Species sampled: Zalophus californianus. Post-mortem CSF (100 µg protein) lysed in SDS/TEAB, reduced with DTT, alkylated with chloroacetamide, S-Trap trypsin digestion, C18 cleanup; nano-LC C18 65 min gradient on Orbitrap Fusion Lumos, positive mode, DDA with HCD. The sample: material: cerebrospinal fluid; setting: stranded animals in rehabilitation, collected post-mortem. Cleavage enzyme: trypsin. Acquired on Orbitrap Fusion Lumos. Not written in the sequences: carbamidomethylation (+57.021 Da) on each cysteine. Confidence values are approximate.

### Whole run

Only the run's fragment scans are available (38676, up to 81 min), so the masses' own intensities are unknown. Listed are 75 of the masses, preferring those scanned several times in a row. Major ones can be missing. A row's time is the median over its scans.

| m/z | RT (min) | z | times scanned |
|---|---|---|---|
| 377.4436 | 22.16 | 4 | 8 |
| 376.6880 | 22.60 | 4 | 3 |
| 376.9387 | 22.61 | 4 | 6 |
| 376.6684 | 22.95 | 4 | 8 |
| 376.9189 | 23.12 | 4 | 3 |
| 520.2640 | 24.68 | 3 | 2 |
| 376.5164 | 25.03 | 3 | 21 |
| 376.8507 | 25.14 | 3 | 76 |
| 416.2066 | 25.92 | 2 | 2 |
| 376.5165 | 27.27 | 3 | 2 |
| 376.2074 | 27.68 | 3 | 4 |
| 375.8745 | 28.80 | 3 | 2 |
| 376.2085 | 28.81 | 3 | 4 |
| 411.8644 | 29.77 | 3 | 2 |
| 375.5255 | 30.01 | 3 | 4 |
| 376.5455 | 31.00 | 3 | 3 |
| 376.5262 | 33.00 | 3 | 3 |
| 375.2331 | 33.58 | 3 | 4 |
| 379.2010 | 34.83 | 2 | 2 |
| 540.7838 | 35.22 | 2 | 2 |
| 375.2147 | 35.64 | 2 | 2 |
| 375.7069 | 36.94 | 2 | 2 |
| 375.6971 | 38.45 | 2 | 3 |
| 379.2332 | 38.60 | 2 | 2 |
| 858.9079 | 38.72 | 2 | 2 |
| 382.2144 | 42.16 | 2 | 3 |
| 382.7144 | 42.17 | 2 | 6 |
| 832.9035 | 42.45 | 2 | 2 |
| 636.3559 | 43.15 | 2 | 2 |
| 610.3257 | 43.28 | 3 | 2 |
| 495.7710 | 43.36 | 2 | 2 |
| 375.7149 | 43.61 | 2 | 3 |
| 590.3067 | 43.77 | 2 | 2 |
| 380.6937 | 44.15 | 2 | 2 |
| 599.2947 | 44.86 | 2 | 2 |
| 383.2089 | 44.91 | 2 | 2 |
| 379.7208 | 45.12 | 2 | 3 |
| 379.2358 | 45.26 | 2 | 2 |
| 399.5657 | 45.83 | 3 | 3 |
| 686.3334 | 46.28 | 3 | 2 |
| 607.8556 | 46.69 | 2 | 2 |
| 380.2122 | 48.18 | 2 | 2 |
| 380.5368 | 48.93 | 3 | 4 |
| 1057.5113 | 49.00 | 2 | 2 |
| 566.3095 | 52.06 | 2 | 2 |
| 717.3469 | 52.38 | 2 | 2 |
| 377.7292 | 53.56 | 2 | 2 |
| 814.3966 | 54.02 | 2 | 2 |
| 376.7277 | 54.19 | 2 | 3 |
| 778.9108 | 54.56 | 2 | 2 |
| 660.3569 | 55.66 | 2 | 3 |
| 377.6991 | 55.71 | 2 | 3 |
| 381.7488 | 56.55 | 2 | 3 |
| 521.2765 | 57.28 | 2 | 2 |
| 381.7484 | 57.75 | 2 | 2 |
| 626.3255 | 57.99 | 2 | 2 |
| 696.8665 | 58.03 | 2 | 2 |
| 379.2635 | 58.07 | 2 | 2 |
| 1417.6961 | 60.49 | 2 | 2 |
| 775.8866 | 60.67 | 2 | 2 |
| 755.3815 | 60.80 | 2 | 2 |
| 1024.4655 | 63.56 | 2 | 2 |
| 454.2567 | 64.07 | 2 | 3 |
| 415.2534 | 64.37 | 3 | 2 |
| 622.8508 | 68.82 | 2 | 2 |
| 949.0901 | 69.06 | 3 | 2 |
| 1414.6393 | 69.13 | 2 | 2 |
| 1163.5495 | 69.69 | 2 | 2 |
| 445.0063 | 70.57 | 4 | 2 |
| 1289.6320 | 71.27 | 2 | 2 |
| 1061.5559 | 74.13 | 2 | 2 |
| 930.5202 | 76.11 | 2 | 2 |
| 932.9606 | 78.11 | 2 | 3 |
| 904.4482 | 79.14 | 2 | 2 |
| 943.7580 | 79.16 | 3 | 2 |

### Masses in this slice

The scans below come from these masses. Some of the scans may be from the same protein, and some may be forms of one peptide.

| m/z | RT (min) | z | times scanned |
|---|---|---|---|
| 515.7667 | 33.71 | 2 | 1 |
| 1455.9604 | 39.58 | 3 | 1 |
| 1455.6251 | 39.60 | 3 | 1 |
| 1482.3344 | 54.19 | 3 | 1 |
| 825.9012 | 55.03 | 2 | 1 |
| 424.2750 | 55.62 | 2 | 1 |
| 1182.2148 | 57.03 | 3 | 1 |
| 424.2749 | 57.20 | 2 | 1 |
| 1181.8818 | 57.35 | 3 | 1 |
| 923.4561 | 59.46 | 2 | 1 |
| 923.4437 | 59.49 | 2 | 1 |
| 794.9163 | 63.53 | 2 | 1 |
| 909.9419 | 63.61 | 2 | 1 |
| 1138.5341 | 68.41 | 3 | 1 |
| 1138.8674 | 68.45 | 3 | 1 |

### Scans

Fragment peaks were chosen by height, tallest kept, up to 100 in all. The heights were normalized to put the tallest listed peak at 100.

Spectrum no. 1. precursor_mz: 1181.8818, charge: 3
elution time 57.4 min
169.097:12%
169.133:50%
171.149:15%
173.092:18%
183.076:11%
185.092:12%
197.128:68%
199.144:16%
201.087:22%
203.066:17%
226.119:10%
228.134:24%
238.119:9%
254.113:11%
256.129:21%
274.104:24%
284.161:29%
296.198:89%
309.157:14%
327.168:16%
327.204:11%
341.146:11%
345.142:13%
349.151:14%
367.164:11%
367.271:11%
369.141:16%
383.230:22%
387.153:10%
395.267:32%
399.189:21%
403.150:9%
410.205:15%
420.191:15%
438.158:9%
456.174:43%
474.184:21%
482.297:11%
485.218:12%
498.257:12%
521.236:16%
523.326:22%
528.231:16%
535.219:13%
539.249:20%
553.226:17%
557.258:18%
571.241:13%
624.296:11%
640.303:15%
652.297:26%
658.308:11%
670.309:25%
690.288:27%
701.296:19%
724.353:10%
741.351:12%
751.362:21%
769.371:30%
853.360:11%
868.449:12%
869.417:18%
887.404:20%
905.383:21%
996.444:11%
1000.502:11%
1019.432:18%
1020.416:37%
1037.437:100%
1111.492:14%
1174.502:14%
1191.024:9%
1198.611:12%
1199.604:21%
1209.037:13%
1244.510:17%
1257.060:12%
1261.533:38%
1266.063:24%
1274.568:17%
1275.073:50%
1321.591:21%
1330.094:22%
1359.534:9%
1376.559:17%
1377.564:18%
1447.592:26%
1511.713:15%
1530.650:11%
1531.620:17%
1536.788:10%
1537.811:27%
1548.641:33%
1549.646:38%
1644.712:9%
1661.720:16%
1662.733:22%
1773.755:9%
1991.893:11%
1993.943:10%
Assigned peaks:
| m/z | ion |
|---|---|
| 553.226 | y5 |
| 690.288 | y6 |
| 853.360 | y7 |
| 1037.437 | y9 |
| 1174.502 | y10 |
| 1261.533 | y11 |
| 1376.559 | y12 |
| 1447.592 | y13 |
| 1548.641 | y14 |
| 1661.720 | y15 |
| 1991.893 | y18 |
| 996.444 | y18++ |
| 1111.492 | y20++ |
| 1274.568 | y24++ |
| 201.087 | b2 |
| 387.153 | b4 |
| 474.184 | b5 |
| 571.241 | b6 |
| 670.309 | b7 |
| 769.371 | b8 |
| 868.449 | b9 |
| 535.219 | y5-H2O |
| 1019.432 | y9-H2O |
| 1020.416 | y9-NH3 |
| 1244.510 | y11-NH3 |
| 1359.534 | y12-NH3 |
| 1530.650 | y14-H2O |
| 1531.620 | y14-NH3 |
| 1644.712 | y15-NH3 |
| 1266.063 | y24-NH3++ |
| 1330.094 | y25-NH3++ |
| 183.076 | b2-H2O |
| 254.113 | b3-H2O |
| 369.141 | b4-H2O |
| 456.174 | b5-H2O |
| 652.297 | b7-H2O |
| 751.362 | b8-H2O |
| 173.092 | a2 |
| 169.097 | int PA |
| 169.133 | int PV-CO |
| 171.149 | int VV-CO |
| 185.092 | int SP |
| 197.128 | int PV |
| 199.144 | int VV |
| 203.066 | int DS |
| 226.119 | int QP |
| 228.134 | int VQ |
| 238.119 | int PAS-H2O |
| 256.129 | int PAS |
| 274.104 | int ADS |
| 284.161 | int SPV |
| 296.198 | int PVV |
| 327.168 | int PASA |
| 327.204 | int VVQ |
| 345.142 | int AADS |
| 383.230 | int SPVV |
| 395.267 | int PVVV |
| 399.189 | int DSPV |
| 485.218 | int HPSY |
| 523.326 | int PVVVQ |
| 557.258 | int PASATE |
| 701.296 | int PSYHTD |
| 1275.073 | y24++ iso1 |
| 1377.564 | y12 iso1 |
| 1549.646 | y14 iso1 |
| 1662.733 | y15 iso1 |
First choice: EAADSPVVVQPASATETTQLTADSHPSYHTDGFN - high
From: DnaJ homolog subfamily C member 5 (DNAJC5, A0A6J2F7T8)

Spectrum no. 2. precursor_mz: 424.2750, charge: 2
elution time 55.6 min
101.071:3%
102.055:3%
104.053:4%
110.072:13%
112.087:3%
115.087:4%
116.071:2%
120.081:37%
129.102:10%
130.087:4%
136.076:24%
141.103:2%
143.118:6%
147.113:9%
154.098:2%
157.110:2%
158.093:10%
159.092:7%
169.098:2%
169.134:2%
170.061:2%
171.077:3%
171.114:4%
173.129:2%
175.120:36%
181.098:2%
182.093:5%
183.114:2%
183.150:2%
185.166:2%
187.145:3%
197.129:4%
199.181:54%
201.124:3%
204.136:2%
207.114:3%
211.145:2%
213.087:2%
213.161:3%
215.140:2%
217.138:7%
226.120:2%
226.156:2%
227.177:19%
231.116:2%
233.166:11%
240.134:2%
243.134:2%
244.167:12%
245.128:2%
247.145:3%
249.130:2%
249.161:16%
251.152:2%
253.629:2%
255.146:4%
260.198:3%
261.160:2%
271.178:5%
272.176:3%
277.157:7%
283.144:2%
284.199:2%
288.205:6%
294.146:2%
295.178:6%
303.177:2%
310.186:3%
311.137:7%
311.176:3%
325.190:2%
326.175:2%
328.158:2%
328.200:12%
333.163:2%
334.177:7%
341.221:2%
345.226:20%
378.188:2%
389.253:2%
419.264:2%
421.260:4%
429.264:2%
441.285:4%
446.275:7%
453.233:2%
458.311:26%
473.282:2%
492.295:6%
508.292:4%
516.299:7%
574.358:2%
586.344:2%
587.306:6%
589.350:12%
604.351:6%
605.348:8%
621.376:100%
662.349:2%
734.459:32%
Assigned peaks:
| m/z | ion |
|---|---|
| 175.120 | y1 |
| 288.205 | y2 |
| 345.226 | y3 |
| 458.311 | y4 |
| 621.376 | y5 |
| 734.459 | y6 |
| 227.177 | b2 |
| 157.110 | y1-H2O |
| 158.093 | y1-NH3 |
| 271.178 | y2-NH3 |
| 328.200 | y3-NH3 |
| 441.285 | y4-NH3 |
| 604.351 | y5-NH3 |
| 199.181 | a2 |
| 143.118 | int IG-CO |
| 171.114 | int IG |
| 249.161 | int LY-CO |
| 277.157 | int LY |
| 284.199 | int IGL |
| 334.177 | int YIG |
| 112.087 | R-NH3 immonium |
| 136.076 | Y immonium |
First choice: ILYIGLR - medium; alternatively LLYLGIR - very low
From: PITH domain-containing protein 1 (PITHD1, A0A6J2BUH2)

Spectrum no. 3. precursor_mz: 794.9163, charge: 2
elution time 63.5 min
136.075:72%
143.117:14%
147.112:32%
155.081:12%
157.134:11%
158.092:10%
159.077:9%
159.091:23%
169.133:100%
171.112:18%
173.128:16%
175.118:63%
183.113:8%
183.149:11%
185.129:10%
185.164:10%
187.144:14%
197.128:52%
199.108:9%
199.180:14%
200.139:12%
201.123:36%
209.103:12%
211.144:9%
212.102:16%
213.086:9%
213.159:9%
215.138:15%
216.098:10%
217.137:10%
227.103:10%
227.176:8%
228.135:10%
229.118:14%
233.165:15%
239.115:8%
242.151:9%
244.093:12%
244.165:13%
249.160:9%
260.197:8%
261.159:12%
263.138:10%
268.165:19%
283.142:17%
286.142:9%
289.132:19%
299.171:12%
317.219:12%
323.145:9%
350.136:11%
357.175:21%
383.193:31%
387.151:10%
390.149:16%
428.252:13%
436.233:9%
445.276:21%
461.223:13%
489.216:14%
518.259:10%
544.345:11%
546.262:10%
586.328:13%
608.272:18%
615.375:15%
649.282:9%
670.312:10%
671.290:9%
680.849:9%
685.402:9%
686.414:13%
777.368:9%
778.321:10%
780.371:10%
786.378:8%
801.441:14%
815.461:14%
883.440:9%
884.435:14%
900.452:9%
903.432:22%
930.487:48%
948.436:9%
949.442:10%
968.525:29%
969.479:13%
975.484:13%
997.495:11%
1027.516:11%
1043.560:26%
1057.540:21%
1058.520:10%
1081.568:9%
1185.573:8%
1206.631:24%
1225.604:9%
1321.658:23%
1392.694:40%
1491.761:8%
Assigned peaks:
| m/z | ion |
|---|---|
| 147.112 | y1 |
| 260.197 | y2 |
| 317.219 | y3 |
| 445.276 | y4 |
| 544.345 | y5 |
| 615.375 | y6 |
| 686.414 | y7 |
| 815.461 | y8 |
| 930.487 | y9 |
| 1043.560 | y10 |
| 1206.631 | y11 |
| 1321.658 | y12 |
| 1392.694 | y13 |
| 1491.761 | y14 |
| 197.128 | b2 |
| 268.165 | b3 |
| 383.193 | b4 |
| 546.262 | b5 |
| 428.252 | y4-NH3 |
| 169.133 | a2 |
| 518.259 | a5 |
| 242.151 | int AAV |
| 299.171 | int AVQ |
| 350.136 | int ADY |
| 387.151 | int DEAA |
| 136.075 | Y immonium |
First choice: PVADYLDEAAVQGLK - high
From: Tubulin-specific chaperone D (TBCD, A0A6J2FPI6)

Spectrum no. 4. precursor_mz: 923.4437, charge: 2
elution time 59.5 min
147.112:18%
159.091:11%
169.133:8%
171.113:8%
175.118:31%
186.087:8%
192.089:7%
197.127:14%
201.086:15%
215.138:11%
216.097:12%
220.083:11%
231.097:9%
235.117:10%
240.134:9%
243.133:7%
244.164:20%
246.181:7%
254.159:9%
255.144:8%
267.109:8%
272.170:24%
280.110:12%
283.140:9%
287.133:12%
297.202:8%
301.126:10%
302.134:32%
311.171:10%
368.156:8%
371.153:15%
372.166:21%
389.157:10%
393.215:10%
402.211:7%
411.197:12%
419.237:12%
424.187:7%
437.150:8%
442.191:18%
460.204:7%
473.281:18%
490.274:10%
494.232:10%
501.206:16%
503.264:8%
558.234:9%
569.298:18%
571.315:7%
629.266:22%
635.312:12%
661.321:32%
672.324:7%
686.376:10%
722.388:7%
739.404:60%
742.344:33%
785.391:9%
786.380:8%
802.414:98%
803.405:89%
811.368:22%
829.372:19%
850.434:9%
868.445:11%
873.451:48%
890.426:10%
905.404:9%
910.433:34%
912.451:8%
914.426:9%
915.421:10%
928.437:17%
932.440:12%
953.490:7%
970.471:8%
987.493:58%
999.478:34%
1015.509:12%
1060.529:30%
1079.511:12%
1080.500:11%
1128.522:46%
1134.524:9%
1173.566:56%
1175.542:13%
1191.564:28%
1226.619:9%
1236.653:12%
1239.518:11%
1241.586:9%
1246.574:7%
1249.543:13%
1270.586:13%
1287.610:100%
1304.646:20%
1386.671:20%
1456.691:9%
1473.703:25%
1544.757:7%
Assigned peaks:
| m/z | ion |
|---|---|
| 175.118 | y1 |
| 272.170 | y2 |
| 419.237 | y3 |
| 490.274 | y4 |
| 802.414 | y7 |
| 873.451 | y8 |
| 987.493 | y9 |
| 1173.566 | y10 |
| 1287.610 | y11 |
| 1386.671 | y12 |
| 1473.703 | y13 |
| 1544.757 | y14 |
| 302.134 | b3 |
| 460.204 | b5 |
| 254.159 | y2-H2O |
| 255.144 | y2-NH3 |
| 402.211 | y3-NH3 |
| 785.391 | y7-NH3 |
| 970.471 | y9-NH3 |
| 1270.586 | y11-NH3 |
| 635.312 | y11-H2O++ |
| 1456.691 | y13-NH3 |
| 442.191 | b5-H2O |
| 914.426 | p-H2O++ |
| 283.140 | int NAP |
| 287.133 | int SQA |
| 159.091 | W immonium |
First choice: SDVASVNWNAPSQAFPR - fairly high
From: Tubulin-specific chaperone D (TBCD, A0A6J2FPI6)
Probable second peptide in the scan: AYHEQLSVAEITNACFEPANQM(ox)VK (3+, m/z 922.77): y1 147.112, y2 246.181, b3 372.166, y3 393.215, b4 501.206, b5 629.266, b6 742.344, y7 803.405, b7 829.372, y8 932.440, b9 999.478, y9 1079.511, b10 1128.522

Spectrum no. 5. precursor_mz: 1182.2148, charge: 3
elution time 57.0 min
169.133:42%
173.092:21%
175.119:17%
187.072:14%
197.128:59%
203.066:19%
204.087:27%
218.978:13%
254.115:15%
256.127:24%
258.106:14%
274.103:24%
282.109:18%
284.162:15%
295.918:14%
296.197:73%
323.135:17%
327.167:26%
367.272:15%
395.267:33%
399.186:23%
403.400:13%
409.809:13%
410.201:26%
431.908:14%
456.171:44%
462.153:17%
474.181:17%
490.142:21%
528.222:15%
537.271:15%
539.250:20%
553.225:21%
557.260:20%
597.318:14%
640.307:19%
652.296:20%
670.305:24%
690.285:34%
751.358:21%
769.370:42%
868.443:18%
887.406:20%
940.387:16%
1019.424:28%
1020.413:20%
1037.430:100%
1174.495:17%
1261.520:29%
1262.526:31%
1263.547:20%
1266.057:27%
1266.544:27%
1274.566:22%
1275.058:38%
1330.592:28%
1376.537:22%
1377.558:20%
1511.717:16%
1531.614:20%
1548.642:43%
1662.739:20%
Assigned peaks:
| m/z | ion |
|---|---|
| 553.225 | y5 |
| 690.285 | y6 |
| 940.387 | y8 |
| 1037.430 | y9 |
| 1174.495 | y10 |
| 1261.520 | y11 |
| 1376.537 | y12 |
| 1548.642 | y14 |
| 1274.566 | y24++ |
| 474.181 | b5 |
| 670.305 | b7 |
| 769.370 | b8 |
| 868.443 | b9 |
| 1019.424 | y9-H2O |
| 1020.413 | y9-NH3 |
| 1531.614 | y14-NH3 |
| 1266.057 | y24-NH3++ |
| 254.115 | b3-H2O |
| 456.171 | b5-H2O |
| 652.296 | b7-H2O |
| 751.358 | b8-H2O |
| 173.092 | a2 |
| 169.133 | int PV-CO |
| 187.072 | int AD |
| 197.128 | int PV |
| 203.066 | int DS |
| 256.127 | int PAS |
| 258.106 | int AAD |
| 274.103 | int ADS |
| 284.162 | int SPV |
| 296.197 | int PVV |
| 327.167 | int PASA |
| 395.267 | int PVVV |
| 399.186 | int DSPV |
| 557.260 | int PASATE |
| 1262.526 | y11 iso1 |
| 1275.058 | y24++ iso1 |
First choice: EAADSPVVVQPASATETTQLTADSHPSYHTDGFN at M+1 - fairly high
From: DnaJ homolog subfamily C member 5 (DNAJC5, A0A6J2F7T8)

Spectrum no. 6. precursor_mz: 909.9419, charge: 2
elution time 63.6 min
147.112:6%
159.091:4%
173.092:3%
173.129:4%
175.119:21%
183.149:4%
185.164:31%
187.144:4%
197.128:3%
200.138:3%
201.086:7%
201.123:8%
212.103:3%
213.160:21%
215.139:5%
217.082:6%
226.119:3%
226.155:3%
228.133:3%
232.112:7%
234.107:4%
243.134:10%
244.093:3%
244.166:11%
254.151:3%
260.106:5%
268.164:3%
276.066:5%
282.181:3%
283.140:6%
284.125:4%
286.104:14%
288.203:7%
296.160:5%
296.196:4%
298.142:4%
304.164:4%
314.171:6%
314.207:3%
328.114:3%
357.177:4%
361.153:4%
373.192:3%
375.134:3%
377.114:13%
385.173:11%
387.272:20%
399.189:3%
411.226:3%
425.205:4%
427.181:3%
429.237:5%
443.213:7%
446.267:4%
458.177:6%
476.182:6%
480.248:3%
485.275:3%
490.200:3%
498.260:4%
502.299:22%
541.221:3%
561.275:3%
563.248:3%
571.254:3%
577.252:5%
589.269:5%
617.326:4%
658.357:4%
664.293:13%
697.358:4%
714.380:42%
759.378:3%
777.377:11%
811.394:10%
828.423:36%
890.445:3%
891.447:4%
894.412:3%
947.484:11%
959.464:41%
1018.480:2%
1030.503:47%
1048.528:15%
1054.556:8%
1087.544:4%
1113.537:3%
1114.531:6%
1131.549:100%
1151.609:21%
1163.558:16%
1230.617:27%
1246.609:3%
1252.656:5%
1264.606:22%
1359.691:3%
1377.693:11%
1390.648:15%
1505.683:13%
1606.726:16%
Assigned peaks:
| m/z | ion |
|---|---|
| 175.119 | y1 |
| 288.203 | y2 |
| 387.272 | y3 |
| 502.299 | y4 |
| 617.326 | y5 |
| 714.380 | y6 |
| 828.423 | y7 |
| 959.464 | y8 |
| 1030.503 | y9 |
| 1131.549 | y10 |
| 1230.617 | y11 |
| 1390.648 | y12 |
| 1505.683 | y13 |
| 1606.726 | y14 |
| 213.160 | b2 |
| 314.207 | b3 |
| 429.237 | b4 |
| 589.269 | b5 |
| 485.275 | y4-NH3 |
| 697.358 | y6-NH3 |
| 811.394 | y7-NH3 |
| 1113.537 | y10-H2O |
| 1114.531 | y10-NH3 |
| 296.196 | b3-H2O |
| 411.226 | b4-H2O |
| 571.254 | b5-H2O |
| 185.164 | a2 |
| 561.275 | a5 |
| 173.092 | int TA |
| 173.129 | int VT-CO |
| 201.123 | int VT |
| 212.103 | int NP |
| 217.082 | int TD |
| 232.112 | int CV-CO |
| 260.106 | int CV |
| 276.066 | int DC |
| 328.114 | int PDD |
| 361.153 | int CVT |
| 375.134 | int DCV |
| 377.114 | int TDC |
| 427.181 | int PDDV |
| 476.182 | int VTDC |
First choice: LVTDCVTAMNPDDVLR - high
From: 3'(2'),5'-bisphosphate nucleotidase 1 (BPNT1, A0A6J2EJV0)
Probable second peptide in the scan: EALELTDTGLLSGSEER (2+, m/z 910.45): b2 201.086, y2 304.164, b3 314.171, b4 443.213, y6 664.293, y7 777.377, y9 947.484, y10 1048.528, y11 1163.558, y12 1264.606, y13 1377.693

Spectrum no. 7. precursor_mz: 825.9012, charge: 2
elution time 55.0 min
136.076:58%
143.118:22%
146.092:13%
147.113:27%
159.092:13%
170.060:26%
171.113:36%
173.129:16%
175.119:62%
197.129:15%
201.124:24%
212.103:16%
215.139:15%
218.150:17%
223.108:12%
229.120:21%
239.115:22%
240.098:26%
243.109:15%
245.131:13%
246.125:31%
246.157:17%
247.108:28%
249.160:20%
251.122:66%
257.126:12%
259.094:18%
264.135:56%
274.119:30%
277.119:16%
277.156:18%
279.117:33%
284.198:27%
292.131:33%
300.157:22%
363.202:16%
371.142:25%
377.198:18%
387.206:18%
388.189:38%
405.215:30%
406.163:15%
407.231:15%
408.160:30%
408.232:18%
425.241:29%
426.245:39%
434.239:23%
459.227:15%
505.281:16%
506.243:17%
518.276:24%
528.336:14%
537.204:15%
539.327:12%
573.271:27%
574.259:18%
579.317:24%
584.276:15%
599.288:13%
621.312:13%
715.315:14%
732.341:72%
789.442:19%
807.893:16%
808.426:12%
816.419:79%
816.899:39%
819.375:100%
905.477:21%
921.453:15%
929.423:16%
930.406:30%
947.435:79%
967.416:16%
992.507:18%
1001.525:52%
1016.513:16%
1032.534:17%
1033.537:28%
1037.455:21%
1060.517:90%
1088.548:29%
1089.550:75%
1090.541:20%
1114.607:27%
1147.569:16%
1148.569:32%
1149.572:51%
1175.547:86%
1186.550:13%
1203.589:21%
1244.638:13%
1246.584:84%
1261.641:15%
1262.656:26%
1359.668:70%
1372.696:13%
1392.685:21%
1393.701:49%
Assigned peaks:
| m/z | ion |
|---|---|
| 175.119 | y1 |
| 246.157 | y2 |
| 377.198 | y3 |
| 506.243 | y4 |
| 732.341 | y6 |
| 819.375 | y7 |
| 947.435 | y8 |
| 1060.517 | y9 |
| 1175.547 | y10 |
| 1246.584 | y11 |
| 1359.668 | y12 |
| 292.131 | b2 |
| 405.215 | b3 |
| 1016.513 | b9 |
| 715.315 | y6-NH3 |
| 929.423 | y8-H2O |
| 930.406 | y8-NH3 |
| 274.119 | b2-H2O |
| 387.206 | b3-H2O |
| 388.189 | b3-NH3 |
| 459.227 | b4-NH3 |
| 573.271 | b5-H2O |
| 574.259 | b5-NH3 |
| 264.135 | a2 |
| 816.899 | p-H2O++ |
| 300.157 | int LAD |
| 136.076 | Y immonium |
First choice: QYLADLQSPEEMAR - fairly high
From: Tubulin-specific chaperone D (TBCD, A0A6J2FPI6)
Probable second peptide in the scan: QQMLDQDELLASTR (2+, m/z 824.41): b2 257.126, y3 363.202, y4 434.239, y9 1032.534, y10 1147.569

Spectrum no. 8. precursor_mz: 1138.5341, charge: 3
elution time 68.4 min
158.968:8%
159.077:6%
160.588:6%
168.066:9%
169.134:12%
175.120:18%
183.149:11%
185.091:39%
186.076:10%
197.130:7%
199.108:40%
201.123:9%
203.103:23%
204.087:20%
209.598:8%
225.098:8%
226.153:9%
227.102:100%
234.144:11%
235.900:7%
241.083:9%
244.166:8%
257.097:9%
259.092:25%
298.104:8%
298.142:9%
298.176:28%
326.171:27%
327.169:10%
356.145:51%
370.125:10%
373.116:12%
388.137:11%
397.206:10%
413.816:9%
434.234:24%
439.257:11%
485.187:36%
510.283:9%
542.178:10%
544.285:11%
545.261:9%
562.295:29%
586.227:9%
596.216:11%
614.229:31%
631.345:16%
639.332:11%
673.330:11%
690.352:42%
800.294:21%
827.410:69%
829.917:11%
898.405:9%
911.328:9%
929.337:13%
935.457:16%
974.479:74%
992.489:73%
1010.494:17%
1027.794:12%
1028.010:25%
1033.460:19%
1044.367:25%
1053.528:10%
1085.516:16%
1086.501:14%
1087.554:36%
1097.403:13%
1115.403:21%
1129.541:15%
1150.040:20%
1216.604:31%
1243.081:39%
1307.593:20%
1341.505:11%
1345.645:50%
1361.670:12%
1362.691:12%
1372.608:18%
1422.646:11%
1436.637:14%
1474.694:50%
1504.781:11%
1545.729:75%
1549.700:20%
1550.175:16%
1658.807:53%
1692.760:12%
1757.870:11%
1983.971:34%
Assigned peaks:
| m/z | ion |
|---|---|
| 175.120 | y1 |
| 434.234 | y4 |
| 562.295 | y5 |
| 690.352 | y6 |
| 827.410 | y7 |
| 974.479 | y8 |
| 1087.554 | y9 |
| 544.285 | y9++ |
| 1216.604 | y10 |
| 1345.645 | y11 |
| 673.330 | y11++ |
| 1474.694 | y12 |
| 1545.729 | y13 |
| 1658.807 | y14 |
| 829.917 | y14++ |
| 1757.870 | y15 |
| 1983.971 | y17 |
| 992.489 | y17++ |
| 1028.010 | y18++ |
| 1085.516 | y19++ |
| 1150.040 | y20++ |
| 1243.081 | y22++ |
| 1307.593 | y23++ |
| 1436.637 | y25++ |
| 1549.700 | y27++ |
| 1033.460 | y27+++ |
| 203.103 | b2 |
| 545.261 | y5-NH3 |
| 935.457 | y16-NH3++ |
| 185.091 | b2-H2O |
| 298.176 | b3-H2O |
| 159.077 | int GT |
| 199.108 | int PE-CO |
| 227.102 | int PE |
| 241.083 | int EE-H2O |
| 259.092 | int EE |
| 298.142 | int APE |
| 326.171 | int PEV |
| 356.145 | int PEE |
| 370.125 | int EEE-H2O |
| 388.137 | int EEE |
| 397.206 | int APEV |
| 439.257 | int PEVL |
| 485.187 | int PEEE |
| 614.229 | int PEEEE |
| 639.332 | int PEVLAE |
First choice: TTIPEEEEGEEDAPEVLAEEEIFHQQGTTR - fairly high
From: Lamin-B1 (LMNB1, A0A6J2E328)

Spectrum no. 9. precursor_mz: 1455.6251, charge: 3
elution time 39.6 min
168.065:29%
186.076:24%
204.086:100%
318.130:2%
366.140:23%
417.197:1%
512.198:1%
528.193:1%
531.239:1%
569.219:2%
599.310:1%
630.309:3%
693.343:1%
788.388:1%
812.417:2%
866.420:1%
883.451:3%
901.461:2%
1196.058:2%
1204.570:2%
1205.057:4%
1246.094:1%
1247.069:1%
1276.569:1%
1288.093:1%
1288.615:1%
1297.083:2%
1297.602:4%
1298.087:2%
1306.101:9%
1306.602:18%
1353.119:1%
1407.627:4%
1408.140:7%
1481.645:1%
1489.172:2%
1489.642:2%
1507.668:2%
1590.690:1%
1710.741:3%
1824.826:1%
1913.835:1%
Assigned peaks:
| m/z | ion |
|---|---|
| 693.343 | y6 |
| 1507.668 | y13 |
| 318.130 | b3 |
| 417.197 | b4 |
| 531.239 | b5 |
| 630.309 | b6 |
| 901.461 | b9 |
| 1489.642 | y13-H2O |
| 883.451 | b9-H2O |
| 1913.835 | b18-NH3 |
| 168.065 | oxonium HexNAc-2H2O |
| 186.076 | oxonium HexNAc-H2O |
| 204.086 | oxonium HexNAc |
| 366.140 | oxonium HexHexNAc |
| 512.198 | oxonium HexHexNAcFuc |
| 528.193 | oxonium Hex2HexNAc |
| 1204.570 | Y0++ |
| 1306.101 | Y1++ |
| 1306.602 | Y1++ iso1 |
First choice: TSEVNVASLPSSYHNETNTETK carrying about 1956 Da of N-glycan of unsettled composition, taking the precursor as the M+1 isotope peak - fairly high
From: Dickkopf-related protein 3 (DKK3, A0A6J2C2T6)

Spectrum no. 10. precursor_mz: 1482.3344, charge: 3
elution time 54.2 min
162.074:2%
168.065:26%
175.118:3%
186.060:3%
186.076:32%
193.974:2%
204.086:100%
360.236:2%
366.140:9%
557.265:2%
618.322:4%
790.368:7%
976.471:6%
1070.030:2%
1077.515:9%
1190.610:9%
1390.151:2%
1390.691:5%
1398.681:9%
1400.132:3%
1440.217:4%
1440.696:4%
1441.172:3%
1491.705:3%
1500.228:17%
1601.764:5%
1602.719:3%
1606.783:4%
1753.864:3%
Assigned peaks:
| m/z | ion |
|---|---|
| 175.118 | y1 |
| 360.236 | y3 |
| 618.322 | y5 |
| 790.368 | y7 |
| 976.471 | y9 |
| 1077.515 | y10 |
| 1190.610 | y11 |
| 1753.864 | y16 |
| 1070.030 | y20++ |
| 557.265 | b5 |
| 1606.783 | b15 |
| 168.065 | oxonium HexNAc-2H2O |
| 186.076 | oxonium HexNAc-H2O |
| 204.086 | oxonium HexNAc |
| 366.140 | oxonium HexHexNAc |
| 1398.681 | Y0++ |
| 1500.228 | Y1++ |
| 1601.764 | Y2++ |
First choice: VTNNQTGQTVFSETVITSVGDEEGKR with an N-glycan of about 1648 Da, composition not settled, taking the precursor as the M+1 isotope peak - fairly high
From: Dickkopf-related protein 3 (DKK3, A0A6J2C2T6)

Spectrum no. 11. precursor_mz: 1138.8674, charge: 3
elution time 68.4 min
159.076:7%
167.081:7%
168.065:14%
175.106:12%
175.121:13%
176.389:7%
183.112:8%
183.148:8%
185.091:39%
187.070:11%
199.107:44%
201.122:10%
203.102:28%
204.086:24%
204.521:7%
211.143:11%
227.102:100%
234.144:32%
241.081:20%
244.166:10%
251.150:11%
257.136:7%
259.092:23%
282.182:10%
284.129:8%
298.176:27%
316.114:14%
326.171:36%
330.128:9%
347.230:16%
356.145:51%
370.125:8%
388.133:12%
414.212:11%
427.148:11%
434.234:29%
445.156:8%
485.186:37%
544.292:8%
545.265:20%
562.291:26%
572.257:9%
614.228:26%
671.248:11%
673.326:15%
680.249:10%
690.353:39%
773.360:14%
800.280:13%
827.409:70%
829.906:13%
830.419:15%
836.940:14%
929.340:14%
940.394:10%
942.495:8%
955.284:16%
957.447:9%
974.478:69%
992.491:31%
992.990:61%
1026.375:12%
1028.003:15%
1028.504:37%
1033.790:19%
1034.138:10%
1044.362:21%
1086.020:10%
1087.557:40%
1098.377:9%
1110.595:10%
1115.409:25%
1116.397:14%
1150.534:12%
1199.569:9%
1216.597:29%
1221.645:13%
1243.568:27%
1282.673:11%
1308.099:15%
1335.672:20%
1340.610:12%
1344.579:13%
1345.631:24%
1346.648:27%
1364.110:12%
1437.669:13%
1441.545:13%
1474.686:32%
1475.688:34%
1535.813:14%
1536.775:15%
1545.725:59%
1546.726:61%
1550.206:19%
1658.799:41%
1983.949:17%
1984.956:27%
Assigned peaks:
| m/z | ion |
|---|---|
| 175.121 | y1 |
| 434.234 | y4 |
| 562.291 | y5 |
| 690.353 | y6 |
| 827.409 | y7 |
| 414.212 | y7++ |
| 974.478 | y8 |
| 1087.557 | y9 |
| 544.292 | y9++ |
| 1216.597 | y10 |
| 1345.631 | y11 |
| 673.326 | y11++ |
| 1474.686 | y12 |
| 1545.725 | y13 |
| 773.360 | y13++ |
| 1658.799 | y14 |
| 829.906 | y14++ |
| 1983.949 | y17 |
| 992.491 | y17++ |
| 1028.003 | y18++ |
| 203.102 | b2 |
| 545.265 | y5-NH3 |
| 957.447 | y8-NH3 |
| 1199.569 | y10-NH3 |
| 185.091 | b2-H2O |
| 298.176 | b3-H2O |
| 175.106 | a2 |
| 316.114 | int EEG |
| 326.171 | int PEV |
| 330.128 | int AEE |
| 356.145 | int PEE |
| 370.125 | int EEE-H2O |
| 388.133 | int EEE |
| 445.156 | int EEEG |
| 485.186 | int PEEE |
| 614.228 | int PEEEE |
| 671.248 | int PEEEEG |
| 992.990 | y17++ iso1 |
| 1028.504 | y18++ iso1 |
| 1475.688 | y12 iso1 |
| 1546.726 | y13 iso1 |
| 1984.956 | y17 iso1 |
First choice: TTIPEEEEGEEDAPEVLAEEEIFHQQGTTR at M+1 - fairly high
From: Lamin-B1 (LMNB1, A0A6J2E328)

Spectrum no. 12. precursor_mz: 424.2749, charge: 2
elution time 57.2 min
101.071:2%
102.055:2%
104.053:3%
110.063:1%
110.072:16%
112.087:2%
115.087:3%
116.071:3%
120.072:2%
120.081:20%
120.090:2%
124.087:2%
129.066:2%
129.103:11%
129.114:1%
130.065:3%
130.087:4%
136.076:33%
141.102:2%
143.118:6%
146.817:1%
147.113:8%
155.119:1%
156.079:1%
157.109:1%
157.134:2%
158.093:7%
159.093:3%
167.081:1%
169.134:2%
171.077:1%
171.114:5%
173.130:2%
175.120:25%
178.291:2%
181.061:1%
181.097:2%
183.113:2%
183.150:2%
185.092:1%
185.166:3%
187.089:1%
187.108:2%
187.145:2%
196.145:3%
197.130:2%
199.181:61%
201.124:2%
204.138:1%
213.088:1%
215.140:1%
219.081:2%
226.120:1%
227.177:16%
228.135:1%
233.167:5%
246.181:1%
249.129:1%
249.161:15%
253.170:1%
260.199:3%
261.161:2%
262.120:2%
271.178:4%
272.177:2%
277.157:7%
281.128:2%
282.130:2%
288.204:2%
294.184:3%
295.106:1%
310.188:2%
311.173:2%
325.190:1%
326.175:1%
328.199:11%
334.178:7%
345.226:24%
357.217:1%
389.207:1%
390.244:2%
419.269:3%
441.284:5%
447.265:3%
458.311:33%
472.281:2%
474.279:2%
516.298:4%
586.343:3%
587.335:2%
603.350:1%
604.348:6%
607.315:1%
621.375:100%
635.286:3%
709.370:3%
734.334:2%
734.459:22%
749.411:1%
Assigned peaks:
| m/z | ion |
|---|---|
| 175.120 | y1 |
| 288.204 | y2 |
| 345.226 | y3 |
| 458.311 | y4 |
| 621.375 | y5 |
| 734.459 | y6 |
| 227.177 | b2 |
| 390.244 | b3 |
| 157.109 | y1-H2O |
| 158.093 | y1-NH3 |
| 271.178 | y2-NH3 |
| 328.199 | y3-NH3 |
| 441.284 | y4-NH3 |
| 604.348 | y5-NH3 |
| 199.181 | a2 |
| 143.118 | int IG-CO |
| 171.114 | int IG |
| 249.161 | int LY-CO |
| 277.157 | int LY |
| 334.178 | int YIG |
| 447.265 | int LYIG |
| 112.087 | R-NH3 immonium |
| 129.114 | R immonium |
| 136.076 | Y immonium |
First choice: ILYIGLR - medium; alternatively LLYLGIR - very low
From: PITH domain-containing protein 1 (PITHD1, A0A6J2BUH2)

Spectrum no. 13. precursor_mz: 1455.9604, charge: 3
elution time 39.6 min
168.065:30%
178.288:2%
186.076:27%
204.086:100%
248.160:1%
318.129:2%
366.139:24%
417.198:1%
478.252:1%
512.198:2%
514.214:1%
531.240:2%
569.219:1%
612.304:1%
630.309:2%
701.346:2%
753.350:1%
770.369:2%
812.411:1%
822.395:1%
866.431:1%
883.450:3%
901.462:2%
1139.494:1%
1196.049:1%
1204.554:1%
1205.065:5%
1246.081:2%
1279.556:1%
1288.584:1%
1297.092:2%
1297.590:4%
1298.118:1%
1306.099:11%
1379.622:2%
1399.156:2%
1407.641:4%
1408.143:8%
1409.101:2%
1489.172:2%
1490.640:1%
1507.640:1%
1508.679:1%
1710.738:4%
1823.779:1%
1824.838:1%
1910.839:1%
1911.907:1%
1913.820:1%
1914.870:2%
Assigned peaks:
| m/z | ion |
|---|---|
| 248.160 | y2 |
| 478.252 | y4 |
| 318.129 | b3 |
| 417.198 | b4 |
| 531.240 | b5 |
| 630.309 | b6 |
| 701.346 | b7 |
| 901.462 | b9 |
| 1490.640 | y13-NH3 |
| 514.214 | b5-NH3 |
| 612.304 | b6-H2O |
| 770.369 | b8-H2O |
| 883.450 | b9-H2O |
| 168.065 | oxonium HexNAc-2H2O |
| 186.076 | oxonium HexNAc-H2O |
| 204.086 | oxonium HexNAc |
| 366.139 | oxonium HexHexNAc |
| 512.198 | oxonium HexHexNAcFuc |
| 1204.554 | Y0++ |
| 1306.099 | Y1++ |
| 1407.641 | Y2++ |
| 1408.143 | Y2++ iso1 |
First choice: TSEVNVASLPSSYHNETNTETK with an N-glycan of about 1956 Da, composition not settled, taking the precursor as the M+2 isotope peak - fairly high
From: Dickkopf-related protein 3 (DKK3, A0A6J2C2T6)

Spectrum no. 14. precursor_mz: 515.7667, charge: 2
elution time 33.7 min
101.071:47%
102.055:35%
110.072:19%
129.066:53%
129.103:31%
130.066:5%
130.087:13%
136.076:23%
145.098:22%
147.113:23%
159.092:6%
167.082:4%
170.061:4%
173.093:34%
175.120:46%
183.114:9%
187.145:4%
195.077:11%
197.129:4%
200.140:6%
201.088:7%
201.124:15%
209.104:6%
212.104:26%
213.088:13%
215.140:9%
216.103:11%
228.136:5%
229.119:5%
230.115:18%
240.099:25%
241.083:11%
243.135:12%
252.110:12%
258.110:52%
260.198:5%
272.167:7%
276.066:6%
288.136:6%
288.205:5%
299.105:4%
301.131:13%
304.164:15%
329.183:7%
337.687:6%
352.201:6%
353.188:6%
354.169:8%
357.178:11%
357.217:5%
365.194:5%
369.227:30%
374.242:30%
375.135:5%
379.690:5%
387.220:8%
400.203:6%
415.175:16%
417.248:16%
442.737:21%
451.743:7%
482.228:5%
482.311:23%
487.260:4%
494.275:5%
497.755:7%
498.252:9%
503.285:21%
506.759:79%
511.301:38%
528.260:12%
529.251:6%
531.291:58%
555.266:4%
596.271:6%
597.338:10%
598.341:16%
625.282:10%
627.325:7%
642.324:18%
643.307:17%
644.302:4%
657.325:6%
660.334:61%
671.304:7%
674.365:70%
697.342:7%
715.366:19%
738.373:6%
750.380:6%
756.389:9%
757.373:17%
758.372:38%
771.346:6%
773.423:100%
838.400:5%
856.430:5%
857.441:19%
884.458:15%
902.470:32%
Assigned peaks:
| m/z | ion |
|---|---|
| 175.120 | y1 |
| 304.164 | y2 |
| 417.248 | y3 |
| 531.291 | y4 |
| 660.334 | y5 |
| 773.423 | y6 |
| 902.470 | y7 |
| 258.110 | b2 |
| 642.324 | y5-H2O |
| 643.307 | y5-NH3 |
| 756.389 | y6-NH3 |
| 884.458 | y7-H2O |
| 240.099 | b2-H2O |
| 241.083 | b2-NH3 |
| 354.169 | b3-NH3 |
| 482.228 | b4-H2O |
| 596.271 | b5-H2O |
| 838.400 | b7-H2O |
| 101.071 | a1 |
| 230.115 | a2 |
| 506.759 | p-H2O++ |
| 357.178 | int LEN |
| 102.055 | E immonium |
First choice: QELENLER - fairly high
From: Dickkopf-related protein 3 (DKK3, A0A6J2C2T6)
Probable second peptide in the scan: TAVCDIPPR (2+, m/z 514.77): b2 173.093, y3 369.227, y4 482.311, y5 597.338, y6 757.373

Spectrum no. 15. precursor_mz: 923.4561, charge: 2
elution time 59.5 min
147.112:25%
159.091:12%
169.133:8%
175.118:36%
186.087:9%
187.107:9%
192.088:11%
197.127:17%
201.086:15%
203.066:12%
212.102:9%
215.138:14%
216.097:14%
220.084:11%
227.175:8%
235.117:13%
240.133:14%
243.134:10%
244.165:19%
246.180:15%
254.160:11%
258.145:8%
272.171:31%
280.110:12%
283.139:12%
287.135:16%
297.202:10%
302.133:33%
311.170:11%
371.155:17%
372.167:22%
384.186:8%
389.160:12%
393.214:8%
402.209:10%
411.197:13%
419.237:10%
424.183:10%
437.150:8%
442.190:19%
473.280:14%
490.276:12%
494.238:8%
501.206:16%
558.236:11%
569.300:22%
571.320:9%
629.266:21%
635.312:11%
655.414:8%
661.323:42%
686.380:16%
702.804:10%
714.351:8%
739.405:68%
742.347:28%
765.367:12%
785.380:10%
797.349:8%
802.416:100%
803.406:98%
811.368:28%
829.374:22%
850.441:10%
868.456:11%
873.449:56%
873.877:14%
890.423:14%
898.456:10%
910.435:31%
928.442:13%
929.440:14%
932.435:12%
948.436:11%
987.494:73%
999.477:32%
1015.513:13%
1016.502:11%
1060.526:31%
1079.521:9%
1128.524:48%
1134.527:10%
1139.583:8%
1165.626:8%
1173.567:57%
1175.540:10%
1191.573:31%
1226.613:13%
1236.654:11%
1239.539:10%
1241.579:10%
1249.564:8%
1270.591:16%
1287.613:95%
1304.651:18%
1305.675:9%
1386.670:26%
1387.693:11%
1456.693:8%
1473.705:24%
Same precursor as scan 4 and at about the same time. Recurring here: scan 4's y4, y7, y8, y9, y10, y11, y12 and y13.
Assigned peaks:
| m/z | ion |
|---|---|
| 175.118 | y1 |
| 272.171 | y2 |
| 419.237 | y3 |
| 490.276 | y4 |
| 802.416 | y7 |
| 873.449 | y8 |
| 987.494 | y9 |
| 1173.567 | y10 |
| 1287.613 | y11 |
| 1386.670 | y12 |
| 1473.705 | y13 |
| 203.066 | b2 |
| 302.133 | b3 |
| 254.160 | y2-H2O |
| 402.209 | y3-NH3 |
| 785.380 | y7-NH3 |
| 1270.591 | y11-NH3 |
| 635.312 | y11-H2O++ |
| 1456.693 | y13-NH3 |
| 442.190 | b5-H2O |
| 240.133 | int VAS-H2O |
| 258.145 | int VAS |
| 283.139 | int NAP |
| 287.135 | int SQA |
| 384.186 | int APSQ |
| 159.091 | W immonium |
First choice: SDVASVNWNAPSQAFPR - fairly high
From: Tubulin-specific chaperone D (TBCD, A0A6J2FPI6)
Probable second peptide in the scan: AYHEQLSVAEITNACFEPANQM(ox)VK (3+, m/z 922.77): y1 147.112, y2 246.180, b3 372.167, y3 393.214, b4 501.206, b5 629.266, b6 742.347, y7 803.406, b7 829.374, b8 928.442, b9 999.477, b10 1128.524, y10 1239.539

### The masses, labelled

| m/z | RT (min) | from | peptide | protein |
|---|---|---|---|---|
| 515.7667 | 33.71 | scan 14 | QELENLER | DKK3 |
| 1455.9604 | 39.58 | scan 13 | TSEVNVASLPSSYHNETNTETK plus an N-glycan near 1956 Da; its composition is open, taking the precursor as the M+2 isotope peak | DKK3 |
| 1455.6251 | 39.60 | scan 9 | TSEVNVASLPSSYHNETNTETK, glycosylated (about 1956 Da of glycan, composition uncertain), taking the precursor as the M+1 isotope peak | DKK3 |
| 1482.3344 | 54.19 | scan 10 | VTNNQTGQTVFSETVITSVGDEEGKR with an N-glycan of about 1648 Da, composition not settled, taking the precursor as the M+1 isotope peak | DKK3 |
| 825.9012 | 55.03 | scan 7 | QYLADLQSPEEMAR | TBCD |
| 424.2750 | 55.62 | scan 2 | ILYIGLR (I or L uncertain) | PITHD1 |
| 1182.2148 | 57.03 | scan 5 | EAADSPVVVQPASATETTQLTADSHPSYHTDGFN at M+1 | DNAJC5 |
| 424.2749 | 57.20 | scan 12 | ILYIGLR (I or L uncertain) | PITHD1 |
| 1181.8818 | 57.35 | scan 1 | EAADSPVVVQPASATETTQLTADSHPSYHTDGFN | DNAJC5 |
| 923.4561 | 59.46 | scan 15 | SDVASVNWNAPSQAFPR | TBCD |
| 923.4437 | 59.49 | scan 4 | SDVASVNWNAPSQAFPR | TBCD |
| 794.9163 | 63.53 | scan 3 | PVADYLDEAAVQGLK | TBCD |
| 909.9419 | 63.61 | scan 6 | LVTDCVTAMNPDDVLR | BPNT1 |
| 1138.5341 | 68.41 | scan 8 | TTIPEEEEGEEDAPEVLAEEEIFHQQGTTR | LMNB1 |
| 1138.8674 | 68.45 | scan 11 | TTIPEEEEGEEDAPEVLAEEEIFHQQGTTR at M+1 | LMNB1 |

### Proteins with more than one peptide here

- Scans 3, 4, 7 and 15: 3 peptides of Tubulin-specific chaperone D (TBCD, A0A6J2FPI6). These scans cover residues 641-655, 758-771 and 952-968 of its 1196 residues.
- Scans 9, 10, 13 and 14: 3 peptides of Dickkopf-related protein 3 (DKK3, A0A6J2C2T6). These scans cover residues 110-131, 146-171 and 347-354 of its 377 residues.